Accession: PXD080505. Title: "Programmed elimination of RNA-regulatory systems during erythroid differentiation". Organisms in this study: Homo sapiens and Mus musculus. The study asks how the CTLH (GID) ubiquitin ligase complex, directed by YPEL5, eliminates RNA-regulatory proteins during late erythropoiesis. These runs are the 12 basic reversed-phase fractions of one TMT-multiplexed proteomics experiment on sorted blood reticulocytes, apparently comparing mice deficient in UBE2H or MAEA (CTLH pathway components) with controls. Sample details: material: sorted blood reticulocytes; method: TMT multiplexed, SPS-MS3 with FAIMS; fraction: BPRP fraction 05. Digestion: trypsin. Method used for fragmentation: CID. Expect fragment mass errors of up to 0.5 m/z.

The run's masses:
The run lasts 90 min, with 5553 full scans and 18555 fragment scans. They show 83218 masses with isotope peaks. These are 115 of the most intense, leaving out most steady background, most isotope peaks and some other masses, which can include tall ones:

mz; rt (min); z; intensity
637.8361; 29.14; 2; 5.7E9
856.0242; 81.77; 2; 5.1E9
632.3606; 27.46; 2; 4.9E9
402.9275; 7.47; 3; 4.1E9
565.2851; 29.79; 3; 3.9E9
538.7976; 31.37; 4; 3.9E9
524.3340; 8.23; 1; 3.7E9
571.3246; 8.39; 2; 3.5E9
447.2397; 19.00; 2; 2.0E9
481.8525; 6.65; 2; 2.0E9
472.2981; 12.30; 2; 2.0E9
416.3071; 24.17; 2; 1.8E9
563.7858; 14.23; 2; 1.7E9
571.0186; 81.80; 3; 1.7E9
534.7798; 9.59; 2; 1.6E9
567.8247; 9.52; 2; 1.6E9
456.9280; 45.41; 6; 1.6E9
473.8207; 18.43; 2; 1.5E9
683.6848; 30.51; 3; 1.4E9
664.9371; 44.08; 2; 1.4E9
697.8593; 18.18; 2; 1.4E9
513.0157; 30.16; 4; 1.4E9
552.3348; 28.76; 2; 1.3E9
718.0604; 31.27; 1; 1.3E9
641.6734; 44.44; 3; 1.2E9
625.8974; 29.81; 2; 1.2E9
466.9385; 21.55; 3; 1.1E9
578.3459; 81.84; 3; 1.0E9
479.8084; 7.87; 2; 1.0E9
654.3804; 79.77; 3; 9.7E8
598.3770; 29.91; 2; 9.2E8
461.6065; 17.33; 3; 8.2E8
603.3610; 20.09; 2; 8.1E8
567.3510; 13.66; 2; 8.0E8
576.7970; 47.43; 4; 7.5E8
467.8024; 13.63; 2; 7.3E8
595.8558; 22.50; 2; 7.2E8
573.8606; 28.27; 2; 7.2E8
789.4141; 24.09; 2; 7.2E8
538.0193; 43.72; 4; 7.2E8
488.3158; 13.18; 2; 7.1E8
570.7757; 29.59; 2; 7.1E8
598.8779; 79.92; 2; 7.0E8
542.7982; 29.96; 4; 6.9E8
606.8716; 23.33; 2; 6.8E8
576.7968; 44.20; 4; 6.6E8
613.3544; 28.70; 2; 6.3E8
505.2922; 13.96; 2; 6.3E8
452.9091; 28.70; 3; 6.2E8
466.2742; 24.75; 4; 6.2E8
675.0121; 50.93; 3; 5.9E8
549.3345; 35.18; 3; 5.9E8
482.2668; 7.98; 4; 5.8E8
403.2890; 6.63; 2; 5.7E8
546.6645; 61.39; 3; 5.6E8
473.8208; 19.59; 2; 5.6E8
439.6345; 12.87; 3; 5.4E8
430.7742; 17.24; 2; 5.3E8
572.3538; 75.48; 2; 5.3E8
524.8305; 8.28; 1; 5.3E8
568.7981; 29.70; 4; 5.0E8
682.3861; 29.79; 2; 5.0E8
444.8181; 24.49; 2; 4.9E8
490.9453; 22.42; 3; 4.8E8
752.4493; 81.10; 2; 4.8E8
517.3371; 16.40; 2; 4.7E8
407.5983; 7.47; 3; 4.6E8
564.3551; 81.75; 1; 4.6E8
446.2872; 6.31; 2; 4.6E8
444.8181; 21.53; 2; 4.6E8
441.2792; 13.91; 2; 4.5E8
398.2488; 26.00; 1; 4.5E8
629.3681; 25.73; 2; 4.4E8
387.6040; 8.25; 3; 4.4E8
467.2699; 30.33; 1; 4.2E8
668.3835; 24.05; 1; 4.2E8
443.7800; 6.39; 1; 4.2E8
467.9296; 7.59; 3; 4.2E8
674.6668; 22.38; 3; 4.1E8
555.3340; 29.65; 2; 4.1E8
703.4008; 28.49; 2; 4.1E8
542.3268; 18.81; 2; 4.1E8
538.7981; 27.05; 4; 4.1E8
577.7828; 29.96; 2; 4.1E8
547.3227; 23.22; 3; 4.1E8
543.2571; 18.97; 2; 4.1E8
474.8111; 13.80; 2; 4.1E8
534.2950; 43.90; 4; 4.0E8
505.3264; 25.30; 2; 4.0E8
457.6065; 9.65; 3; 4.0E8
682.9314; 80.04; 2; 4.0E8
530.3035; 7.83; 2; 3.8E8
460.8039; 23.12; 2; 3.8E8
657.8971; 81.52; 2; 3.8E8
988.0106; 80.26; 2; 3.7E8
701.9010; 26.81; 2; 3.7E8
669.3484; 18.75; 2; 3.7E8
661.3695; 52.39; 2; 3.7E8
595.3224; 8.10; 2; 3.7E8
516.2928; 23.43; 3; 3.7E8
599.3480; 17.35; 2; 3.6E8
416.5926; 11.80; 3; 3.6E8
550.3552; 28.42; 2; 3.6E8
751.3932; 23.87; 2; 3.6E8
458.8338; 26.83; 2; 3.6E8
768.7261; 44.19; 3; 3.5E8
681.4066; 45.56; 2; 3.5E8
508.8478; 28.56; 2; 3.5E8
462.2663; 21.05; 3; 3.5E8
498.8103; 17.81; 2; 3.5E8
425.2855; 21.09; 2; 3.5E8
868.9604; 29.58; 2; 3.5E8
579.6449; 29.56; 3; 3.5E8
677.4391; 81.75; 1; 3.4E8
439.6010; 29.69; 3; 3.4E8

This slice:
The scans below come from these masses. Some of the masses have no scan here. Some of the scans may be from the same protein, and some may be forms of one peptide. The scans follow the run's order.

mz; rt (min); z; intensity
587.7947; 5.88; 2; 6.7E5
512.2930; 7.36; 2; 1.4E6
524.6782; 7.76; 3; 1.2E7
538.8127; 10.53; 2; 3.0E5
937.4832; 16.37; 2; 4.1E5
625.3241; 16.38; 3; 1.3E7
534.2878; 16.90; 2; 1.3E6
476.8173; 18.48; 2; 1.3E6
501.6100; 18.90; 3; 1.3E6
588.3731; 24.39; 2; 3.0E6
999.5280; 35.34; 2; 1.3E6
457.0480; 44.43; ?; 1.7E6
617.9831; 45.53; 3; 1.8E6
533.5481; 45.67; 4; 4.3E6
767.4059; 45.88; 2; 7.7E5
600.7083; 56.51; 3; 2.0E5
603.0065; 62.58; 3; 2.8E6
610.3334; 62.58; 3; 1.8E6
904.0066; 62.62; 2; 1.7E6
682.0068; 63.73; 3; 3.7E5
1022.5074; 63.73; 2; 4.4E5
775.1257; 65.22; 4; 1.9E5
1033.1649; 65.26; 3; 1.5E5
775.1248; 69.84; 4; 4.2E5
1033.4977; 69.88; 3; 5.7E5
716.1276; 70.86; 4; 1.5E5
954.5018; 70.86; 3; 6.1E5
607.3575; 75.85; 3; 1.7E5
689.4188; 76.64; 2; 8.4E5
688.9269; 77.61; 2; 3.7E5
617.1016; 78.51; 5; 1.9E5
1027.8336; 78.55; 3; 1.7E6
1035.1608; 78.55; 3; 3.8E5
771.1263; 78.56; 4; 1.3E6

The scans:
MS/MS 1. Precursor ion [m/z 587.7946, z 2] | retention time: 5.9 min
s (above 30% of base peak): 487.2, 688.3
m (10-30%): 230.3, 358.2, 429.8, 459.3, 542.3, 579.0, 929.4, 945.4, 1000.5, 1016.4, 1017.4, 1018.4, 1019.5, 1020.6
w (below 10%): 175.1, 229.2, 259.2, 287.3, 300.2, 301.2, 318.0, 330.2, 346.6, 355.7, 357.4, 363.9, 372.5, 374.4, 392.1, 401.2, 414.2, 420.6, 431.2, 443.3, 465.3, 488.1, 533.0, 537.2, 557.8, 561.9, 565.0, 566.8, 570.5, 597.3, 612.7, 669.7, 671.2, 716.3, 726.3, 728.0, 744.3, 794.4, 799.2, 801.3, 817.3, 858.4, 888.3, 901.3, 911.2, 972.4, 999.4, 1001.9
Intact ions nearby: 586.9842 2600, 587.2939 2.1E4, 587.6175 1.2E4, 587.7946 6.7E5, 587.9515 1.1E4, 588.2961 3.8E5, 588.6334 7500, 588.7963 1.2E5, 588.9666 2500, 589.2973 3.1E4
Fragment matches: 175.1 y1 +R; 431.2 y5; 688.3 y7 +PC[+57.0215]; 817.3 y8 +E; 888.3 y9 +A; 358.2 b2 +[+229.1629]-GA; 487.2 b3 +E; 744.3 b5 +PC[+57.0215]; 801.3 b6 +G; 858.4 b7 +G; 929.4 b8 +A; 1000.5 b9 +A; 229.2 y2-NH3; 300.2 y3-NH3; 671.2 y7-NH3; 799.2 y8-H2O; 726.3 b5-H2O; 259.2 a1; 330.2 a2; 459.3 a3; 579.0 precursor-H2O^2; 488.1 b3+i
Match: [+229.1629]-GAEPC[+57.0215]GGAAR
Confidence in the match: 99%
Source protein: Ubiquitin-conjugating enzyme E2 C (Ube2c, Q9D1C1)

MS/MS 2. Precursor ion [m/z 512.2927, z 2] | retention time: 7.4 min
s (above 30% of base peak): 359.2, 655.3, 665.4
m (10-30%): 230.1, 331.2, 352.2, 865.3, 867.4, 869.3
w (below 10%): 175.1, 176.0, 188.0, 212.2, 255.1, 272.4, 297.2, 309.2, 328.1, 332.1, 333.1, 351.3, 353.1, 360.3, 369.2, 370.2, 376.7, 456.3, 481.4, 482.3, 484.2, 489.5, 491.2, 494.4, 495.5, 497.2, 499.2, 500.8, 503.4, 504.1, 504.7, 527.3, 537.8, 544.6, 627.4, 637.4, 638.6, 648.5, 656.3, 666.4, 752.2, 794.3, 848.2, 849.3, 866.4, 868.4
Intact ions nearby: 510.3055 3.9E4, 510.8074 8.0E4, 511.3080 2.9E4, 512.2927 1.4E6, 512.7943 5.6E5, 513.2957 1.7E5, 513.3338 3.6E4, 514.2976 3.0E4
Fragment matches: 175.1 y1 +R; 369.2 y3 +PP; 497.2 y4 +Q; 665.4 y6 +PA; 359.2 b1 +[+229.1629]-E; 527.3 b3 +PA; 655.3 b4 +Q; 255.1 y2-NH3; 352.2 y3-NH3; 331.2 a1; 627.4 a4; 503.4 precursor-H2O^2; 353.1 y3-NH3+i; 360.3 b1+i; 370.2 y3+i; 656.3 b4+i; 666.4 y6+i
Match: [+229.1629]-EPAQPPR
Confidence in the match: 99%
Source protein: [F-actin]-monooxygenase MICAL3 (Mical3, Q8CJ19)

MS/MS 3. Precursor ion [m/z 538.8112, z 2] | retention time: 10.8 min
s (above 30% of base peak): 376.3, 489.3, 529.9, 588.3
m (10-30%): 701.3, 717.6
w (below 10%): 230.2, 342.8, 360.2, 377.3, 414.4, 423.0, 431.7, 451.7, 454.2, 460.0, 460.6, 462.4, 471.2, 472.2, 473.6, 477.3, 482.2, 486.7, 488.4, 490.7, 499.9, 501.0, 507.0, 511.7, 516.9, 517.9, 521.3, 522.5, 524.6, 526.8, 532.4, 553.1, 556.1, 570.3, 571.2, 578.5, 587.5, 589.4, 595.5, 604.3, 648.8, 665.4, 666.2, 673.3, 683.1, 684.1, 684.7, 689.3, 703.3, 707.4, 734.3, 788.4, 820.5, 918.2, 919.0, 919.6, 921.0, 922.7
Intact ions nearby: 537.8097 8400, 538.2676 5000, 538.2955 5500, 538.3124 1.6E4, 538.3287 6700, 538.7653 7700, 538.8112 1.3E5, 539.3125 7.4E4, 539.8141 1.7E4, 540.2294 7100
Fragment matches: 376.3 y1 +K[+229.1629]; 489.3 y2 +I; 717.6 y4 +EV; 788.4 y5 +A; 360.2 b4; 701.3 b7 +EVI; 570.3 b6-H2O or y3-H2O; 588.3 y3 or b6; 529.9 precursor-H2O^2; 377.3 y1+i
Match: SSNAEVIK[+229.1629]
Confidence in the match: 99%
Source protein: Leucine-rich repeat protein SHOC-2 (Shoc2, O88520)

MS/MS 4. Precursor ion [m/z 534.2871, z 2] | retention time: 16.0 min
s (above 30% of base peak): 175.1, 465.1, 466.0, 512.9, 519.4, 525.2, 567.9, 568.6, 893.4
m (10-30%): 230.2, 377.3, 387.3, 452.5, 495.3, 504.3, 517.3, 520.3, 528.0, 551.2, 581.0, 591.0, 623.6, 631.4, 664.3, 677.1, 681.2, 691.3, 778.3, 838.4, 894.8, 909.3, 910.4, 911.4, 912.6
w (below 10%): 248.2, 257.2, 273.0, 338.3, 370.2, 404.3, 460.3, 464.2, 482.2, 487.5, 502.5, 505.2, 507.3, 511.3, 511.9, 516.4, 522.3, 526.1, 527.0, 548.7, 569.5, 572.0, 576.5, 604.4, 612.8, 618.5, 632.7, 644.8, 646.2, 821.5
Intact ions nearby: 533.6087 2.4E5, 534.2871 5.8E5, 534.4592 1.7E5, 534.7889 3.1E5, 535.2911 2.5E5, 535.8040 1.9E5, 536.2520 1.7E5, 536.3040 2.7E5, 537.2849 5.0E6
Fragment matches: 175.1 y1 +R; 404.3 y3 +ND; 517.3 y4 +I; 604.4 y5 +S; 691.3 y6 +S; 377.3 b1 +[+229.1629]-F; 464.2 b2 +S; 551.2 b3 +S; 664.3 b4 +I; 778.3 b5 +N; 893.4 b6 +D; 525.2 precursor-H2O^2
Match: [+229.1629]-FSSINDR
Confidence in the match: 60%
Not ruled out: [+229.1629]-FSSLNDR [40%]
These differ only by I and L, which have the same mass.
Source protein: Zinc finger ZZ-type and EF-hand domain-containing protein 1 (Zzef1, Q5SSH7)

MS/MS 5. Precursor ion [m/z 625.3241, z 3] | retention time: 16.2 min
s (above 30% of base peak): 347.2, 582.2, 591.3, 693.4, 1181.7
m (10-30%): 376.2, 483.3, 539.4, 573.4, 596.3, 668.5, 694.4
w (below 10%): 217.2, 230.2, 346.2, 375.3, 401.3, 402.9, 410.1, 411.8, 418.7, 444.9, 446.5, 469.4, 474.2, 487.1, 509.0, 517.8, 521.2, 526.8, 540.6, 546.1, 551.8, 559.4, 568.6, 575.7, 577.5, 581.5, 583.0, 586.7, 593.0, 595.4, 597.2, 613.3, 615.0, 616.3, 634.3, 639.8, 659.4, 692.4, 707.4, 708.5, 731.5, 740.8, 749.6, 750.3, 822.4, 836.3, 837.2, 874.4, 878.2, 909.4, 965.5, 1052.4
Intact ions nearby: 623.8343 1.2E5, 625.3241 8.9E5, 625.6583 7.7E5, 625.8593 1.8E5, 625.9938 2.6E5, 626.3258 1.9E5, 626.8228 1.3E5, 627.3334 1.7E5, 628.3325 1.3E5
Fragment matches: 376.2 y1 +K[+229.1629]; 539.4 y2 +Y; 596.3 y3 +G; 693.4 y4 +P; 347.2 y4^2; 822.4 y5 +E; 909.4 y6 +S; 707.4 b4; 418.7 b5^2 +E; 965.5 b6 +E; 483.3 b6^2; 1052.4 b7 +S; 526.8 b7^2; 1181.7 b8 +E; 591.3 b8^2; 639.8 b9^2 +P; 668.5 b10^2 +G; 750.3 b11^2 +Y; 521.2 y2-H2O; 517.8 b7-H2O^2; 582.2 b8-H2O^2; 597.2 y3+i; 694.4 y4+i
Match: SDFK[+229.1629]EESEPGYK[+229.1629]
Confidence in the match: 99%
Source protein: Glutamine--tRNA ligase (Qars1, Q8BML9)

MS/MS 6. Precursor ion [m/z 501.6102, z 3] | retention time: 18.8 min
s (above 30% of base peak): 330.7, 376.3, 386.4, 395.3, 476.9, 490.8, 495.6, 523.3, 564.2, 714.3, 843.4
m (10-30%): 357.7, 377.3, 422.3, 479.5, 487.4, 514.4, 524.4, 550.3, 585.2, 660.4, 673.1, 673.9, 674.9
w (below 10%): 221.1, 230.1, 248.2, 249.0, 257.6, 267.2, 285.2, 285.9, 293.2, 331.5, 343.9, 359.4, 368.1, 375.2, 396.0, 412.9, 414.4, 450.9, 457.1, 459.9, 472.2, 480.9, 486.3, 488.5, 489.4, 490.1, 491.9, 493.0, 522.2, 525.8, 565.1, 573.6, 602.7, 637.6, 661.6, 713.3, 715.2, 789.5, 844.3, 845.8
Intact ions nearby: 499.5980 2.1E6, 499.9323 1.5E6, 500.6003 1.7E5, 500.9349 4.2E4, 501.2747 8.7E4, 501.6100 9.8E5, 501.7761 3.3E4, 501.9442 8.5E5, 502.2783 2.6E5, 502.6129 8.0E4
Fragment matches: 376.3 y1 +K[+229.1629]; 523.3 y2 +F; 660.4 y3 +H; 789.5 y4 +E; 395.3 y4^2; 459.9 y5^2 +E; 514.4 b2 +[+229.1629]-FH; 257.6 b2^2; 585.2 b3 +A; 714.3 b4 +E; 357.7 b4^2; 843.4 b5 +E; 422.3 b5^2; 490.8 b6^2 +H; 330.7 y6^3 or y3^2; 564.2 y7^2 or b7^2; 524.4 y2+i; 715.2 b4+i; 844.3 b5+i
Match: [+229.1629]-FHAEEHFK[+229.1629]
Confidence in the match: 99%
Source protein: Zinc finger ZZ-type and EF-hand domain-containing protein 1 (Zzef1, Q5SSH7)

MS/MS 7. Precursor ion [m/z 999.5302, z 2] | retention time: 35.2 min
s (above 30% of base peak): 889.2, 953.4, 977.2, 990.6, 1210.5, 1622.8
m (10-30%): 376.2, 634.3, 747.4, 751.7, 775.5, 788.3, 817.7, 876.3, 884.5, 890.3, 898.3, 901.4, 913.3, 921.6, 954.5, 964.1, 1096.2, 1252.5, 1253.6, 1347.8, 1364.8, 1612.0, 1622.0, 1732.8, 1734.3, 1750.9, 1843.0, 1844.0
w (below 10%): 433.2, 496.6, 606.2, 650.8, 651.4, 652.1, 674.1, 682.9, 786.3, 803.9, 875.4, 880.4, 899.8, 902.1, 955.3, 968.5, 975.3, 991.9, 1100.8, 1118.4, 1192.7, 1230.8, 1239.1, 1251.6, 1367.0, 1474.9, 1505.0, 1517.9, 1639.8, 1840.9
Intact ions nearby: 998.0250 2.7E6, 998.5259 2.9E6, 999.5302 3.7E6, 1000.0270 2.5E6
Fragment matches: -
Match: unassigned

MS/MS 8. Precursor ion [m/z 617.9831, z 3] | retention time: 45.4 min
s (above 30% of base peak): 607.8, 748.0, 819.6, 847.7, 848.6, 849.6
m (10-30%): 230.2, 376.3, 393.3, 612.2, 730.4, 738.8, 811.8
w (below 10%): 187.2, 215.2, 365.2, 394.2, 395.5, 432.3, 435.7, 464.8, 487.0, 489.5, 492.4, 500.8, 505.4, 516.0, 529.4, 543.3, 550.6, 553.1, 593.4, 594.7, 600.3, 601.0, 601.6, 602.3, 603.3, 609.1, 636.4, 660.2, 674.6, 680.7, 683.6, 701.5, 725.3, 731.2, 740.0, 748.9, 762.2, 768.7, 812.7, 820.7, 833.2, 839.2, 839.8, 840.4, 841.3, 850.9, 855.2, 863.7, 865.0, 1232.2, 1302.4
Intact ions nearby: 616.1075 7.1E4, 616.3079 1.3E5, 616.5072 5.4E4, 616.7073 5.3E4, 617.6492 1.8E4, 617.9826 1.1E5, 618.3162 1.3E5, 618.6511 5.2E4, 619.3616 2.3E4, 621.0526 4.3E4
Fragment matches: 376.3 y1 +K[+229.1629]; 505.4 y2 +E; 636.4 y3 +M; 393.3 b1 +[+229.1629]-Y; 492.4 b2 +V; 487.0 b6^2; 543.3 b7^2 +L; 674.6 b9^2 +MM; 738.8 b10^2 +E; 365.2 a1; 612.2 precursor-H2O^3; 394.2 b1+i
Match: [+229.1629]-YVEQSNLMMEK[+229.1629] and a sodium ion in place of a proton (+21.982 Da), position not fixed by the fragments
Confidence in the match: 40%
Source protein: FK506-binding protein 15 (Fkbp15, Q6P9Q6), if the peptide is right

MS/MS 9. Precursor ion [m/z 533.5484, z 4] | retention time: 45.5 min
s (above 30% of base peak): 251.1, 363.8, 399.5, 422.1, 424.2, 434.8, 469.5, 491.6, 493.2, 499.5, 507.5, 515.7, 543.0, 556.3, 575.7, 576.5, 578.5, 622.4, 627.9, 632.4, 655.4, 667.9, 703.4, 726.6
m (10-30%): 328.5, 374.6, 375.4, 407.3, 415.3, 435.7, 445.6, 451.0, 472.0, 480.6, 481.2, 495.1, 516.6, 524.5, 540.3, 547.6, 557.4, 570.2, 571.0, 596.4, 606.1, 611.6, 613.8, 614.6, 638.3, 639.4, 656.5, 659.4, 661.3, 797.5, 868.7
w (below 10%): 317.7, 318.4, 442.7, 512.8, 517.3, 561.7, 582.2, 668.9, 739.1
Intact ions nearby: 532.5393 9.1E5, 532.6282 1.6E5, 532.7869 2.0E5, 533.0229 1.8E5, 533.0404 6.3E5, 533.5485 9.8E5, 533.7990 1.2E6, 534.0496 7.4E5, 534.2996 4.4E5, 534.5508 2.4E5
Fragment matches: -
Match: unassigned

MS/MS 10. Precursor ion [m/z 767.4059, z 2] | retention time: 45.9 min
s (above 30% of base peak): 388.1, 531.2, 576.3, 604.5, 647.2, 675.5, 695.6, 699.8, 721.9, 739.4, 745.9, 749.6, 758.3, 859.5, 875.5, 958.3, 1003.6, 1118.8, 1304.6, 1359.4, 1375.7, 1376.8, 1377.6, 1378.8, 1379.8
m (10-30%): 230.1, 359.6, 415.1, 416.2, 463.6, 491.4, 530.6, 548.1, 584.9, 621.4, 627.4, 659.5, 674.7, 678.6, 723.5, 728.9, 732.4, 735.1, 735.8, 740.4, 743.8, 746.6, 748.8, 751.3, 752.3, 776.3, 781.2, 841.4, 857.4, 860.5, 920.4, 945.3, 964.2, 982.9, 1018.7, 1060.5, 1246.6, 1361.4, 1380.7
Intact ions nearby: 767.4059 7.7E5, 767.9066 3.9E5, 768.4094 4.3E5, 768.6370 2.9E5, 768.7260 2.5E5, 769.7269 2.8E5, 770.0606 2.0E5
Fragment matches: 531.2 y4; 659.5 y5 +Q; 859.5 y7 +TV; 958.3 y8 +V; 1118.8 y9 +C[+57.0215]; 576.3 b3 +[+229.1629]-GEC[+57.0215]; 675.5 b4 +V; 776.3 b5 +T; 875.5 b6 +V; 1003.6 b7 +Q; 1060.5 b8 +G; 1246.6 b9 +W; 841.4 y7-H2O; 857.4 b6-H2O; 388.1 a2; 548.1 a3; 860.5 y7+i
Match: [+229.1629]-GEC[+57.0215]VTVQGWIR
Confidence in the match: 99%
Source protein: Asparaginyl-tRNA synthetase (Nars2, Q8BGV0)

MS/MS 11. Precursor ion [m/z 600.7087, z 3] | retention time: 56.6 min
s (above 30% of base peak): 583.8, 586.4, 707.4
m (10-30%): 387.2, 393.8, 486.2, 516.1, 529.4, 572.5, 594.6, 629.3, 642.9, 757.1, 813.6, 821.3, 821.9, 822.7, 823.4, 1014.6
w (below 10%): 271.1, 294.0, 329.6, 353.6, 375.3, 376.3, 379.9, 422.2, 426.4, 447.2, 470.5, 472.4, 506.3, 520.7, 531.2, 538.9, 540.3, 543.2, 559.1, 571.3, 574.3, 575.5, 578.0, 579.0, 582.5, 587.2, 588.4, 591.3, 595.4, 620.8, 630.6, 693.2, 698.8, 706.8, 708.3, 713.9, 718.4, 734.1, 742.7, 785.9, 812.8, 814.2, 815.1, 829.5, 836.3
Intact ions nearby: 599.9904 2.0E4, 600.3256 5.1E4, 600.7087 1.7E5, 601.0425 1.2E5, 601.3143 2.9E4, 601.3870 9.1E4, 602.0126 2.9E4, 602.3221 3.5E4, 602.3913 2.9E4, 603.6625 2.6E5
Fragment matches: 387.2 y3 +VLR; 516.1 y4 +E; 629.3 y5 +L; 829.5 y7 +SI; 1014.6 y9 +GQ; 393.8 b3^2 +[+229.1629]-K[+229.1629]AQ; 486.2 b5^2 +GQ; 586.4 b7^2 +SI; 642.9 b8^2 +L; 707.4 b9^2 +E; 757.1 b10^2 +V; 813.6 b11^2 +L; 271.1 y2-NH3
Match: [+229.1629]-K[+229.1629]AQGQSILEVLR
Confidence in the match: 99%
Source protein: Zinc finger ZZ-type and EF-hand domain-containing protein 1 (Zzef1, Q5SSH7)

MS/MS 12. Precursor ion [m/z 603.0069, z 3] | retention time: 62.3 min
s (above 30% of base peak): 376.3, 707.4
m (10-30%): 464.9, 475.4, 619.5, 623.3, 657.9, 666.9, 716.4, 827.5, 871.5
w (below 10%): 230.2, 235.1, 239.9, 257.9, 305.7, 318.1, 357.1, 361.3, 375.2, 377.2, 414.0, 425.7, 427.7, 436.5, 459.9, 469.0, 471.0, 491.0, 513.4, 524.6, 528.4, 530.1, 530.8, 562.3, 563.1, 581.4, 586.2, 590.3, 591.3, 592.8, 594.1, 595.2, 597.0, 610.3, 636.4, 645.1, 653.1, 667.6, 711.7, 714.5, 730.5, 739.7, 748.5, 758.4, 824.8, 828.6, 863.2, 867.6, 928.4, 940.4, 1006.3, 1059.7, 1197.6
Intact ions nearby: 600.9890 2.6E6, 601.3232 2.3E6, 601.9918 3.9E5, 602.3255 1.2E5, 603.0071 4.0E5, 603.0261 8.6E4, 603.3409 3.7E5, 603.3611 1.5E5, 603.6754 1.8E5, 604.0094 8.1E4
Fragment matches: 376.3 y1 +K[+229.1629]; 475.4 y2 +V; 562.3 y3 +S; 619.5 y4 +G; 748.5 y5 +E; 758.4 b5; 871.5 b6 +L; 464.9 b7^2 +G; 1059.7 b8 +M; 595.2 b9^2 +E; 623.3 b10^2 +G; 666.9 b11^2 +S; 716.4 b12^2 +V; 657.9 b11-H2O^2; 707.4 b12-H2O^2; 377.2 y1+i
Match: [+229.1629]-SDNVLLGMEGSVK[+229.1629]
Confidence in the match: 99%
Source protein: Serine/threonine-protein kinase PAK 2 (Pak2, Q8CIN4)

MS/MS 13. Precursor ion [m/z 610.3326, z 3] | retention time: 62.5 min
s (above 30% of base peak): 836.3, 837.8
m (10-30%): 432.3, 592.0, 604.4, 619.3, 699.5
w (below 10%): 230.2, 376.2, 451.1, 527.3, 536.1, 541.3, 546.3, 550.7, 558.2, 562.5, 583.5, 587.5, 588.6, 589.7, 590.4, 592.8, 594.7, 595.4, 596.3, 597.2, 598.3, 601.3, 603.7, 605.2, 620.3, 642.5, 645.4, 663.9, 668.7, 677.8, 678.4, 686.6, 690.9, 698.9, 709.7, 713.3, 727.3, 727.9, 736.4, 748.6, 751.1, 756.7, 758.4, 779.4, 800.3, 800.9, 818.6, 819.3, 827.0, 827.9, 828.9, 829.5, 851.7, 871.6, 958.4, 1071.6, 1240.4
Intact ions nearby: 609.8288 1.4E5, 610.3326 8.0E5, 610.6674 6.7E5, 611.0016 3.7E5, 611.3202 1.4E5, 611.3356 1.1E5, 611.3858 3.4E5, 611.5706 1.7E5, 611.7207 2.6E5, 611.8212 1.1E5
Against scan 12, the neutral mass is about 21.98 Da heavier. Recurring here: scan 12's y1 and y4. Moved by the same mass, divided by the ion's charge: that scan's b11^2 to 677.8, b12^2 to 727.3.
Fragment matches: 376.2 y1 +K[+229.1629]; 619.3 y4 +GSV; 958.4 y7 +GME[+21.9819]; 1071.6 y8 +L; 642.5 y10^2 +VL; 699.5 y11^2 +N; 432.3 b2 +[+229.1629]-SD; 546.3 b3 +N; 645.4 b4 +V; 677.8 b11^2; 727.3 b12^2 +V; 601.3 y4-H2O; 604.4 precursor-H2O^3; 620.3 y4+i
Match: [+229.1629]-SDNVLLGMEGSVK[+229.1629] with a sodium ion in place of a proton (+21.982 Da); the site is not settled
Confidence in the match: 90%
Source protein: Serine/threonine-protein kinase PAK 2 (Pak2, Q8CIN4)

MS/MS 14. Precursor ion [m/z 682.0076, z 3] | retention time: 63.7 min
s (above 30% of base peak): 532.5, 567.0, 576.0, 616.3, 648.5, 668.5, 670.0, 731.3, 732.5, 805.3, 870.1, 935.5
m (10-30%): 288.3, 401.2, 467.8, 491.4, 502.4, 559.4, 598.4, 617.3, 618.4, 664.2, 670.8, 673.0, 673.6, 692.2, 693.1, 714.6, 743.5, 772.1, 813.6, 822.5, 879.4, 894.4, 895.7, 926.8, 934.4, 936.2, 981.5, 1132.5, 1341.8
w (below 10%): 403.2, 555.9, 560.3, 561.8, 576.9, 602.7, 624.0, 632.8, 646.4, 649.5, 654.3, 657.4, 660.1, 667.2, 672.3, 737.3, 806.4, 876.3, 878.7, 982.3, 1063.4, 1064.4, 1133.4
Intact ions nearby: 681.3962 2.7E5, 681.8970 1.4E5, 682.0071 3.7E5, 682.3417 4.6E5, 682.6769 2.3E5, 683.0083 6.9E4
Fragment matches: 288.3 y2 +LR; 401.2 y3 +I; 502.4 y4 +T; 559.4 y5 +G; 616.3 y6 +G; 731.3 y7 +D; 894.4 y8 +Y; 981.5 y9 +S; 491.4 y9^2; 555.9 y10^2 +E; 692.2 b4; 805.3 b5 +L; 403.2 b5^2; 934.4 b6 +E; 467.8 b6^2; 1063.4 b7 +E; 576.0 b8^2 +S; 657.4 b9^2 +Y; 743.5 b11^2 +DG; 772.1 b12^2 +G; 822.5 b13^2 +T; 935.5 b15^2 +IL; 598.4 y6-H2O; 876.3 y8-H2O; 1132.5 b8-H2O; 567.0 b8-H2O^2; 648.5 b9-H2O^2; 870.1 b14-H2O^2; 879.4 y15^2 or b14^2; 560.3 y5+i; 617.3 y6+i; 693.1 b4+i; 732.5 y7+i; 806.4 b5+i; 982.3 y9+i; 1064.4 b7+i; 1133.4 b8-H2O+i
Match: [+229.1629]-GEFELEESYDGGTILR
Confidence in the match: 99%
Source protein: FK506-binding protein 15 (Fkbp15, Q6P9Q6)

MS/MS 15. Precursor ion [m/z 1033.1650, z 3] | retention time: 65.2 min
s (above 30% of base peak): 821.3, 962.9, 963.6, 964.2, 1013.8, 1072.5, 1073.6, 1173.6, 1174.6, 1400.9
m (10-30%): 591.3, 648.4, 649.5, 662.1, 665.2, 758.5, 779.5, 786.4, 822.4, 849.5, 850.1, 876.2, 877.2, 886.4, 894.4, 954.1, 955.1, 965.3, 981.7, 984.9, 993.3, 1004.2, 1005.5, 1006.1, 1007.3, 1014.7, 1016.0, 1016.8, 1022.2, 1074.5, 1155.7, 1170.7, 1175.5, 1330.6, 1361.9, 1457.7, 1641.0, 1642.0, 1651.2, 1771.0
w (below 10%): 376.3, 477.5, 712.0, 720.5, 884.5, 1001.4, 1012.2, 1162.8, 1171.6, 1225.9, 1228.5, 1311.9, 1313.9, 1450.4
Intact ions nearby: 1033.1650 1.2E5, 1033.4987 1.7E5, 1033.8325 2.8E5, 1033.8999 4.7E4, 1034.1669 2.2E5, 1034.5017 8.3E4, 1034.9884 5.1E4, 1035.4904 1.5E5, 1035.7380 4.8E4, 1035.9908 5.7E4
Fragment matches: 376.3 y1 +K[+229.1629]; 477.5 y2 +T; 591.3 y3 +N; 648.4 y4 +G; 779.5 y5 +M; 894.4 y6 +D; 1457.7 y10; 850.1 y12^2 +QI; 962.9 y14^2 +PE; 1013.8 y15^2 +T; 1170.7 y17^2 +QW; 1228.5 y18^2 +D; 758.5 b5; 886.4 b6 +Q; 1072.5 b7 +W; 1173.6 b8 +T; 1641.0 b12; 821.3 b12^2; 1225.9 b18^2; 1361.9 b21^2 +GNT; 1005.5 y7-NH3; 954.1 y14-H2O^2; 1155.7 b8-H2O; 649.5 y4+i; 1073.6 b7+i
Match: [+229.1629]-SVNLDQWTPEQIQC[+57.0215]M[+15.9949]QDMGNTK[+229.1629]
Confidence in the match: 99%
Source protein: Stromal membrane-associated protein 1 (Smap1, Q91VZ6)

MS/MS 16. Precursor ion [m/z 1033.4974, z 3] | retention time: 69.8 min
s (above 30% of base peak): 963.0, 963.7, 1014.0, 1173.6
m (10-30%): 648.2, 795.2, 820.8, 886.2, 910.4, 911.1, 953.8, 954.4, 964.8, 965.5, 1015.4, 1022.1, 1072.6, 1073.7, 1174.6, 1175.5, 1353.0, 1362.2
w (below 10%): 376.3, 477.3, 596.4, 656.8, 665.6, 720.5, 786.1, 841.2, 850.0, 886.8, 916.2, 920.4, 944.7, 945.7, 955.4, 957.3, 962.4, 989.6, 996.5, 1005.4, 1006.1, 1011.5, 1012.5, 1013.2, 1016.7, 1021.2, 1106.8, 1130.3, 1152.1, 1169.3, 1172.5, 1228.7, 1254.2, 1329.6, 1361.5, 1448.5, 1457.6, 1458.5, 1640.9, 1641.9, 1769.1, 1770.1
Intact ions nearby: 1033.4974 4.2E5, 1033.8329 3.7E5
Fragment matches: 376.3 y1 +K[+229.1629]; 477.3 y2 +T; 648.2 y4 +GN; 795.2 y5 +M[+15.9949]; 910.4 y6 +D; 1169.3 y8 +MQ; 1329.6 y9 +C[+57.0215]; 665.6 y9^2; 1457.6 y10 +Q; 786.1 y11^2 +I; 850.0 y12^2 +Q; 963.0 y14^2 +PE; 1106.8 y16^2 +WT; 1072.6 b7; 1173.6 b8 +T; 1640.9 b12; 820.8 b12^2; 1769.1 b13 +Q; 1152.1 b17^2; 1254.2 b19^2 +M[+15.9949]G; 1361.5 b21^2 +NT; 954.4 y14-NH3^2 or y14-H2O^2; 1073.7 b7+i; 1174.6 b8+i; 1458.5 y10+i; 1641.9 b12+i; 1770.1 b13+i
Match: [+229.1629]-SVNLDQWTPEQIQC[+57.0215]MQDM[+15.9949]GNTK[+229.1629] picked at isotope +1
Confidence in the match: 98%
Source protein: Stromal membrane-associated protein 1 (Smap1, Q91VZ6)

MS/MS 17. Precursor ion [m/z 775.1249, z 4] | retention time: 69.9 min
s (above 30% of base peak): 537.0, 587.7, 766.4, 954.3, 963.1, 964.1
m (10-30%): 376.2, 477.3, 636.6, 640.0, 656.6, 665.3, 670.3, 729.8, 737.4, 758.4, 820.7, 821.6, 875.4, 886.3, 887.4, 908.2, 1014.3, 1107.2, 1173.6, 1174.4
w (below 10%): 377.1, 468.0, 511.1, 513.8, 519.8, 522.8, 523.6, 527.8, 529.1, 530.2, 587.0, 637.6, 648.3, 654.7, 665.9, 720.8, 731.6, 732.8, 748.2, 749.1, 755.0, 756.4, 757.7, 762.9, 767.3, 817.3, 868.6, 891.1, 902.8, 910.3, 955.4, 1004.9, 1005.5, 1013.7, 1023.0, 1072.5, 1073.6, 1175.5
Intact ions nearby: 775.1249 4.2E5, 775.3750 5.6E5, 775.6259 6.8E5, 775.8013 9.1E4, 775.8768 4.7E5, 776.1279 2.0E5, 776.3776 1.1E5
The same neutral mass as scan 15, at another charge, but 5 min later. A modification may sit on another residue here, which would move the fragments between the two sites. Shared peaks include scan 15's b6, b7, b8, y1, y2, y4, y14^2 and y15^2.
Fragment matches: 376.2 y1 +K[+229.1629]; 477.3 y2 +T; 648.3 y4 +GN; 910.3 y6 +DM[+15.9949]; 519.8 y7^2 +Q; 665.3 y9^2 +C[+57.0215]M; 963.1 y14^2; 1013.7 y15^2 +T; 530.2 b3 +[+229.1629]-SVN; 758.4 b5 +LD; 886.3 b6 +Q; 1072.5 b7 +W; 537.0 b7^2; 1173.6 b8 +T; 1174.4 b8+i
Match: [+229.1629]-SVNLDQWTPEQIQC[+57.0215]MQDM[+15.9949]GNTK[+229.1629]
Confidence in the match: 80%
Not ruled out: [+229.1629]-SVNLDQWTPEQIQC[+57.0215]M[+15.9949]QDMGNTK[+229.1629] [15%]
The site of the modification is ambiguous.
Source protein: Stromal membrane-associated protein 1 (Smap1, Q91VZ6)

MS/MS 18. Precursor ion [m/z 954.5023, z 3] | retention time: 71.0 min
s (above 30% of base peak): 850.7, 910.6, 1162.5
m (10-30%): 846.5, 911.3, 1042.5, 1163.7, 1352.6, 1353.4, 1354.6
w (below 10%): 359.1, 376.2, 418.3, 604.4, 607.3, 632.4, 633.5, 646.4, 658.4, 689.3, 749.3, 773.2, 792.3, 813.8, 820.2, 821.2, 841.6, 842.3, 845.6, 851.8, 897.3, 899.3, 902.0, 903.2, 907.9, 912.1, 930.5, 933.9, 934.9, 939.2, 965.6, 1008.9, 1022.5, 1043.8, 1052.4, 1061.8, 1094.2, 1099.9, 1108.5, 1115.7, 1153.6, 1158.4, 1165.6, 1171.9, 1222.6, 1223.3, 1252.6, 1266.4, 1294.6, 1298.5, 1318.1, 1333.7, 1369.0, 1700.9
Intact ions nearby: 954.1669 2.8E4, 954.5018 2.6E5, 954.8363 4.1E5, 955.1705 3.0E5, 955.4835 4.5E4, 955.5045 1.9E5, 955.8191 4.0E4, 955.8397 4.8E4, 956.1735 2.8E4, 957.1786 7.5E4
Fragment matches: 418.3 y4; 646.4 y6 +VE; 846.5 y8 +SL; 1042.5 y10 +PV; 850.7 y14^2; 1115.7 y19^2; 359.1 b1 +[+229.1629]-E; 632.4 b3 +C[+57.0215]L; 689.3 b4 +G; 1162.5 b8; 1333.7 b10 +GN; 910.6 b12^2 +K[+229.1629]E; 1108.5 b16^2; 1158.4 b17^2 +V; 1222.6 b18^2 +E; 1266.4 b19^2 +S; 1294.6 b20^2 +G; 1153.6 y11-H2O; 604.4 a3; 1099.9 b16-H2O^2 or b16-NH3^2; 633.5 b3+i; 1163.7 b8+i
Match: [+229.1629]-EC[+57.0215]LGMNLDGNK[+229.1629]EPVSLVESGVR
Confidence in the match: 99%
Source protein: tRNA (guanine(6)-N(2))-methyltransferase THUMP3 (Thumpd3, P97770)

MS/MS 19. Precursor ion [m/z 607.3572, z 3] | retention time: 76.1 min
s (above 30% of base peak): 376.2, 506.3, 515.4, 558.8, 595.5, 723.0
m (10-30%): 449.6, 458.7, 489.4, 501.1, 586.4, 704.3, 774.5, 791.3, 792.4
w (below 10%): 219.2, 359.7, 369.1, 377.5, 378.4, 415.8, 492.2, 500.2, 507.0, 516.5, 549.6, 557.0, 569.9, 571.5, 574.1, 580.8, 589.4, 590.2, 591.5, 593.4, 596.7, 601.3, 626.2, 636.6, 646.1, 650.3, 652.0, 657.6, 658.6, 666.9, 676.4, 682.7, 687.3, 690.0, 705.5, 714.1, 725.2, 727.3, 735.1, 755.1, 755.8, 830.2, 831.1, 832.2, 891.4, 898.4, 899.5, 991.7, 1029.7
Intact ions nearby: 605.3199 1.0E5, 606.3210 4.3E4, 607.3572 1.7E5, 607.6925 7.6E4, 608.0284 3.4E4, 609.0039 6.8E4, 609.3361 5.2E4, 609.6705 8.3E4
Fragment matches: 376.2 y1 +K[+229.1629]; 489.4 y2 +L; 704.3 y4 +TN; 791.3 y5 +S; 991.7 y7 +SI; 569.9 y8^2 +M[+15.9949]; 458.7 b6^2; 1029.7 b7 +I; 515.4 b7^2; 558.8 b8^2 +S; 723.0 b11^2 +TNL; 586.4 y3-NH3; 774.5 y5-NH3; 449.6 b6-H2O^2; 506.3 b7-H2O^2; 657.6 b10-H2O^2; 705.5 y4+i; 792.4 y5+i
Match: [+229.1629]-EPLLM[+15.9949]SISTNLK[+229.1629]
Confidence in the match: 99%
Source protein: CCR4-NOT transcription complex subunit 1 (Cnot1, Q6ZQ08)

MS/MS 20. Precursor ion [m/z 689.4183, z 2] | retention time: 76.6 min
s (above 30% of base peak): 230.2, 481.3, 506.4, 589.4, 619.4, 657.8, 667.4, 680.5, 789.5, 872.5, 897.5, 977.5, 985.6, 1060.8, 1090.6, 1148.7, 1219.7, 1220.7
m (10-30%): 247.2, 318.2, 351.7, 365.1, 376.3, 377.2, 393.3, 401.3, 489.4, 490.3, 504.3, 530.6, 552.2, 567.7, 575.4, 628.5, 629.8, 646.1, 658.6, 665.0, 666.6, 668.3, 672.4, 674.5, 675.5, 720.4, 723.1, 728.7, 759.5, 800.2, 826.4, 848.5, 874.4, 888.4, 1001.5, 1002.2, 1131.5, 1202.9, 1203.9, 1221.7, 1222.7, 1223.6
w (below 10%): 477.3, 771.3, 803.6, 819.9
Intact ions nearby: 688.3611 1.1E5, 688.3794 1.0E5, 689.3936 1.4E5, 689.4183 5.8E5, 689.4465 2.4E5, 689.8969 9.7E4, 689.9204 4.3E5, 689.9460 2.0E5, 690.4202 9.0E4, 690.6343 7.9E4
Fragment matches: 401.3 y3 +LLR; 759.5 y6 +TQE; 872.5 y7 +L; 985.6 y8 +L; 393.3 b1 +[+229.1629]-Y; 506.4 b2 +L; 619.4 b3 +L; 720.4 b4 +T; 848.5 b5 +Q; 977.5 b6 +E; 1090.6 b7 +L; 680.5 precursor-H2O^2
Match: [+229.1629]-YLLTQELLR
Confidence in the match: 99%
Source protein: Piezo-type mechanosensitive ion channel component 1 (Piezo1, E2JF22)

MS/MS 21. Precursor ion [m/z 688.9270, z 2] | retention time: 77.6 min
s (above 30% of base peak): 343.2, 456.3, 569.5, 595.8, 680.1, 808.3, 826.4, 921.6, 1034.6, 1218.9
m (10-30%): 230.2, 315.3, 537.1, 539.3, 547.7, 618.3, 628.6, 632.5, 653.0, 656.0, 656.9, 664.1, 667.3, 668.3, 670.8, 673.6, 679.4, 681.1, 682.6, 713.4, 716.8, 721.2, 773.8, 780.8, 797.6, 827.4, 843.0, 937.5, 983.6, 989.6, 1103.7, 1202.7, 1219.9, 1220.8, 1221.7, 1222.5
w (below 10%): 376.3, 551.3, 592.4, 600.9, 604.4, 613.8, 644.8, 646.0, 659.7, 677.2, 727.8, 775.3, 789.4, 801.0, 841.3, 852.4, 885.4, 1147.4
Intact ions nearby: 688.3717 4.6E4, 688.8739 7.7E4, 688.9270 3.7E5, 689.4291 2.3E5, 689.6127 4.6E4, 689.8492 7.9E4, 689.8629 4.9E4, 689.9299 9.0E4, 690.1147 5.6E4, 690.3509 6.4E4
Fragment matches: 551.3 y4; 664.1 y5 +I; 721.2 y6 +G; 808.3 y7 +S; 921.6 y8 +L; 1034.6 y9 +L; 343.2 b1 +[+229.1629]-I; 456.3 b2 +L; 569.5 b3 +L; 713.4 b5 +SG; 826.4 b6 +I; 989.6 b7 +Y; 1103.7 b8 +N; 1202.7 b9 +V; 315.3 a1; 680.1 precursor-H2O^2; 827.4 b6+i
Match: [+229.1629]-ILLSGIYNVR
Confidence in the match: 99%
Source protein: PH domain leucine-rich repeat-containing protein phosphatase 2 (Phlpp2, Q8BXA7)

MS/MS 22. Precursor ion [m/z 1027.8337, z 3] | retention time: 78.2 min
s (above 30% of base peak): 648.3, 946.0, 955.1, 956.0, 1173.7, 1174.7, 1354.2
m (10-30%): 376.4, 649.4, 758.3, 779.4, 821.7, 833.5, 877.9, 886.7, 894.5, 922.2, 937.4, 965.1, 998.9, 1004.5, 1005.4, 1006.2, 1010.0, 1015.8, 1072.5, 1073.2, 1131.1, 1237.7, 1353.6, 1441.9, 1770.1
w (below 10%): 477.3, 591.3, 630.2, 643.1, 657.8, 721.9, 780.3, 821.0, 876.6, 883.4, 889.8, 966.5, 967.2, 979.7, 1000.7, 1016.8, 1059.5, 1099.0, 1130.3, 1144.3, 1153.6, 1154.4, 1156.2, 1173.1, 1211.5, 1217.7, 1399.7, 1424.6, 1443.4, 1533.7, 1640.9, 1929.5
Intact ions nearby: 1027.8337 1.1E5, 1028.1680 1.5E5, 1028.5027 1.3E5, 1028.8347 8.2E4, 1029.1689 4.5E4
Against scan 15, this peptide measures about 15.99 Da lighter. Shared peaks include scan 15's b12, b12^2, y1, y2, y3, y4, y5 and y6. Shifted by that mass, divided by the ion's charge: scan 15's b18^2 to 1217.7, b21^2 to 1353.6, y14^2 to 955.1.
Fragment matches: 376.4 y1 +K[+229.1629]; 477.3 y2 +T; 591.3 y3 +N; 648.3 y4 +G; 779.4 y5 +M; 894.5 y6 +D; 1153.6 y8 +MQ; 955.1 y14^2; 758.3 b5; 886.7 b6 +Q; 1072.5 b7 +W; 1173.7 b8 +T; 1399.7 b10 +PE; 1640.9 b12 +QI; 821.0 b12^2; 965.1 b14^2 +QC[+57.0215]; 1217.7 b18^2; 1353.6 b21^2 +GNT; 1004.5 y7-H2O; 1424.6 y10-NH3; 946.0 y14-H2O^2; 649.4 y4+i; 780.3 y5+i; 1005.4 y7-H2O+i; 1174.7 b8+i
Match: [+229.1629]-SVNLDQWTPEQIQC[+57.0215]MQDMGNTK[+229.1629]
Confidence in the match: 99%
Source protein: Stromal membrane-associated protein 1 (Smap1, Q91VZ6)

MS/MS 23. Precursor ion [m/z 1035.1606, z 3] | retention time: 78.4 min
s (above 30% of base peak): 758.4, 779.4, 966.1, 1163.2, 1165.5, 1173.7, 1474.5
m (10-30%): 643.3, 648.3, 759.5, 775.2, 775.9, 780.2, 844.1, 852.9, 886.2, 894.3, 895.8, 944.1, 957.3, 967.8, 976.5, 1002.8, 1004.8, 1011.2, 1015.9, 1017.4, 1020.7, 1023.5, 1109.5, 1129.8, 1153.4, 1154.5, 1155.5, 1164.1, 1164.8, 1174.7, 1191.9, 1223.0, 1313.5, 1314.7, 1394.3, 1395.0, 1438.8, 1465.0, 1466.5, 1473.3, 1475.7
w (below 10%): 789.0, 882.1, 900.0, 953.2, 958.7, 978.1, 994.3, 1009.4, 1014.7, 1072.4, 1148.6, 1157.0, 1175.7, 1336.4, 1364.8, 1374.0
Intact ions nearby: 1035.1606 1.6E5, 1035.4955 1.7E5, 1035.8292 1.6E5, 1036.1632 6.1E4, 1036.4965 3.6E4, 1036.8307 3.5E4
Fragment matches: -
Match: not identified

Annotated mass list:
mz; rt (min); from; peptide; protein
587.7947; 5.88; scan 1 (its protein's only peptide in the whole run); [+229.1629]-GAEPC[+57.0215]GGAAR; Ube2c (rests on one peptide)
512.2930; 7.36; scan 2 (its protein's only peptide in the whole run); [+229.1629]-EPAQPPR; Mical3 (rests on one peptide)
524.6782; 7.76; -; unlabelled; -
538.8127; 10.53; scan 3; SSNAEVIK[+229.1629]; Shoc2
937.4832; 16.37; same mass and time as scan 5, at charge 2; SDFK[+229.1629]EESEPGYK[+229.1629]; Qars1
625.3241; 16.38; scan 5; SDFK[+229.1629]EESEPGYK[+229.1629]; Qars1
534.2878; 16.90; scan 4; [+229.1629]-FSSINDR (I or L uncertain); Zzef1
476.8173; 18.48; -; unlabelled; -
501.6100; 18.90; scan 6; [+229.1629]-FHAEEHFK[+229.1629]; Zzef1
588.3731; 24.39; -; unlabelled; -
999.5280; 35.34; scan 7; unlabelled; -
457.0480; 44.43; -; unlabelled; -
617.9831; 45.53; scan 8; [+229.1629]-YVEQSNLMMEK[+229.1629] with a sodium ion in place of a proton (+21.982 Da); the site is not settled (only a guess); Fkbp15, if the peptide is right
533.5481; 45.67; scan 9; unlabelled; -
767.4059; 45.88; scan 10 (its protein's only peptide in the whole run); [+229.1629]-GEC[+57.0215]VTVQGWIR; Nars2 (rests on one peptide)
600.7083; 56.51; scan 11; [+229.1629]-K[+229.1629]AQGQSILEVLR; Zzef1
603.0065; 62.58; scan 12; [+229.1629]-SDNVLLGMEGSVK[+229.1629]; Pak2
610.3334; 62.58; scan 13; [+229.1629]-SDNVLLGMEGSVK[+229.1629] + a sodium ion in place of a proton (+21.982 Da) (site open); Pak2
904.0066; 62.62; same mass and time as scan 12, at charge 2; [+229.1629]-SDNVLLGMEGSVK[+229.1629]; Pak2
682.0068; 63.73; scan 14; [+229.1629]-GEFELEESYDGGTILR; Fkbp15
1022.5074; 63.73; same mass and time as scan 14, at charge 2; [+229.1629]-GEFELEESYDGGTILR; Fkbp15
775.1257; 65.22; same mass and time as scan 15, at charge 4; [+229.1629]-SVNLDQWTPEQIQC[+57.0215]M[+15.9949]QDMGNTK[+229.1629]; Smap1
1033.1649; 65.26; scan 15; [+229.1629]-SVNLDQWTPEQIQC[+57.0215]M[+15.9949]QDMGNTK[+229.1629]; Smap1
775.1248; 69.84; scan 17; [+229.1629]-SVNLDQWTPEQIQC[+57.0215]MQDM[+15.9949]GNTK[+229.1629] (site uncertain); Smap1
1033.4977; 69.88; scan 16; [+229.1629]-SVNLDQWTPEQIQC[+57.0215]MQDM[+15.9949]GNTK[+229.1629] picked at isotope +1; Smap1
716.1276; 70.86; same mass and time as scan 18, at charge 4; [+229.1629]-EC[+57.0215]LGMNLDGNK[+229.1629]EPVSLVESGVR; Thumpd3
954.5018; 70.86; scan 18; [+229.1629]-EC[+57.0215]LGMNLDGNK[+229.1629]EPVSLVESGVR; Thumpd3
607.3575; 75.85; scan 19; [+229.1629]-EPLLM[+15.9949]SISTNLK[+229.1629]; Cnot1
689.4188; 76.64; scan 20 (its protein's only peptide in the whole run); [+229.1629]-YLLTQELLR; Piezo1 (rests on one peptide)
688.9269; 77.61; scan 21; [+229.1629]-ILLSGIYNVR; Phlpp2
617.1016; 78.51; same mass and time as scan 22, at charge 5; [+229.1629]-SVNLDQWTPEQIQC[+57.0215]MQDMGNTK[+229.1629]; Smap1
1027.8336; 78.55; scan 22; [+229.1629]-SVNLDQWTPEQIQC[+57.0215]MQDMGNTK[+229.1629]; Smap1
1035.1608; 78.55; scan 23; unlabelled; -
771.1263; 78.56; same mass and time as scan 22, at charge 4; [+229.1629]-SVNLDQWTPEQIQC[+57.0215]MQDMGNTK[+229.1629]; Smap1

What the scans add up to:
- Scans 4, 6 and 11: 3 peptides of Zinc finger ZZ-type and EF-hand domain-containing protein 1 (Zzef1, Q5SSH7). These scans cover residues 611-618, 1580-1591 and 1660-1666 of its 2924 residues.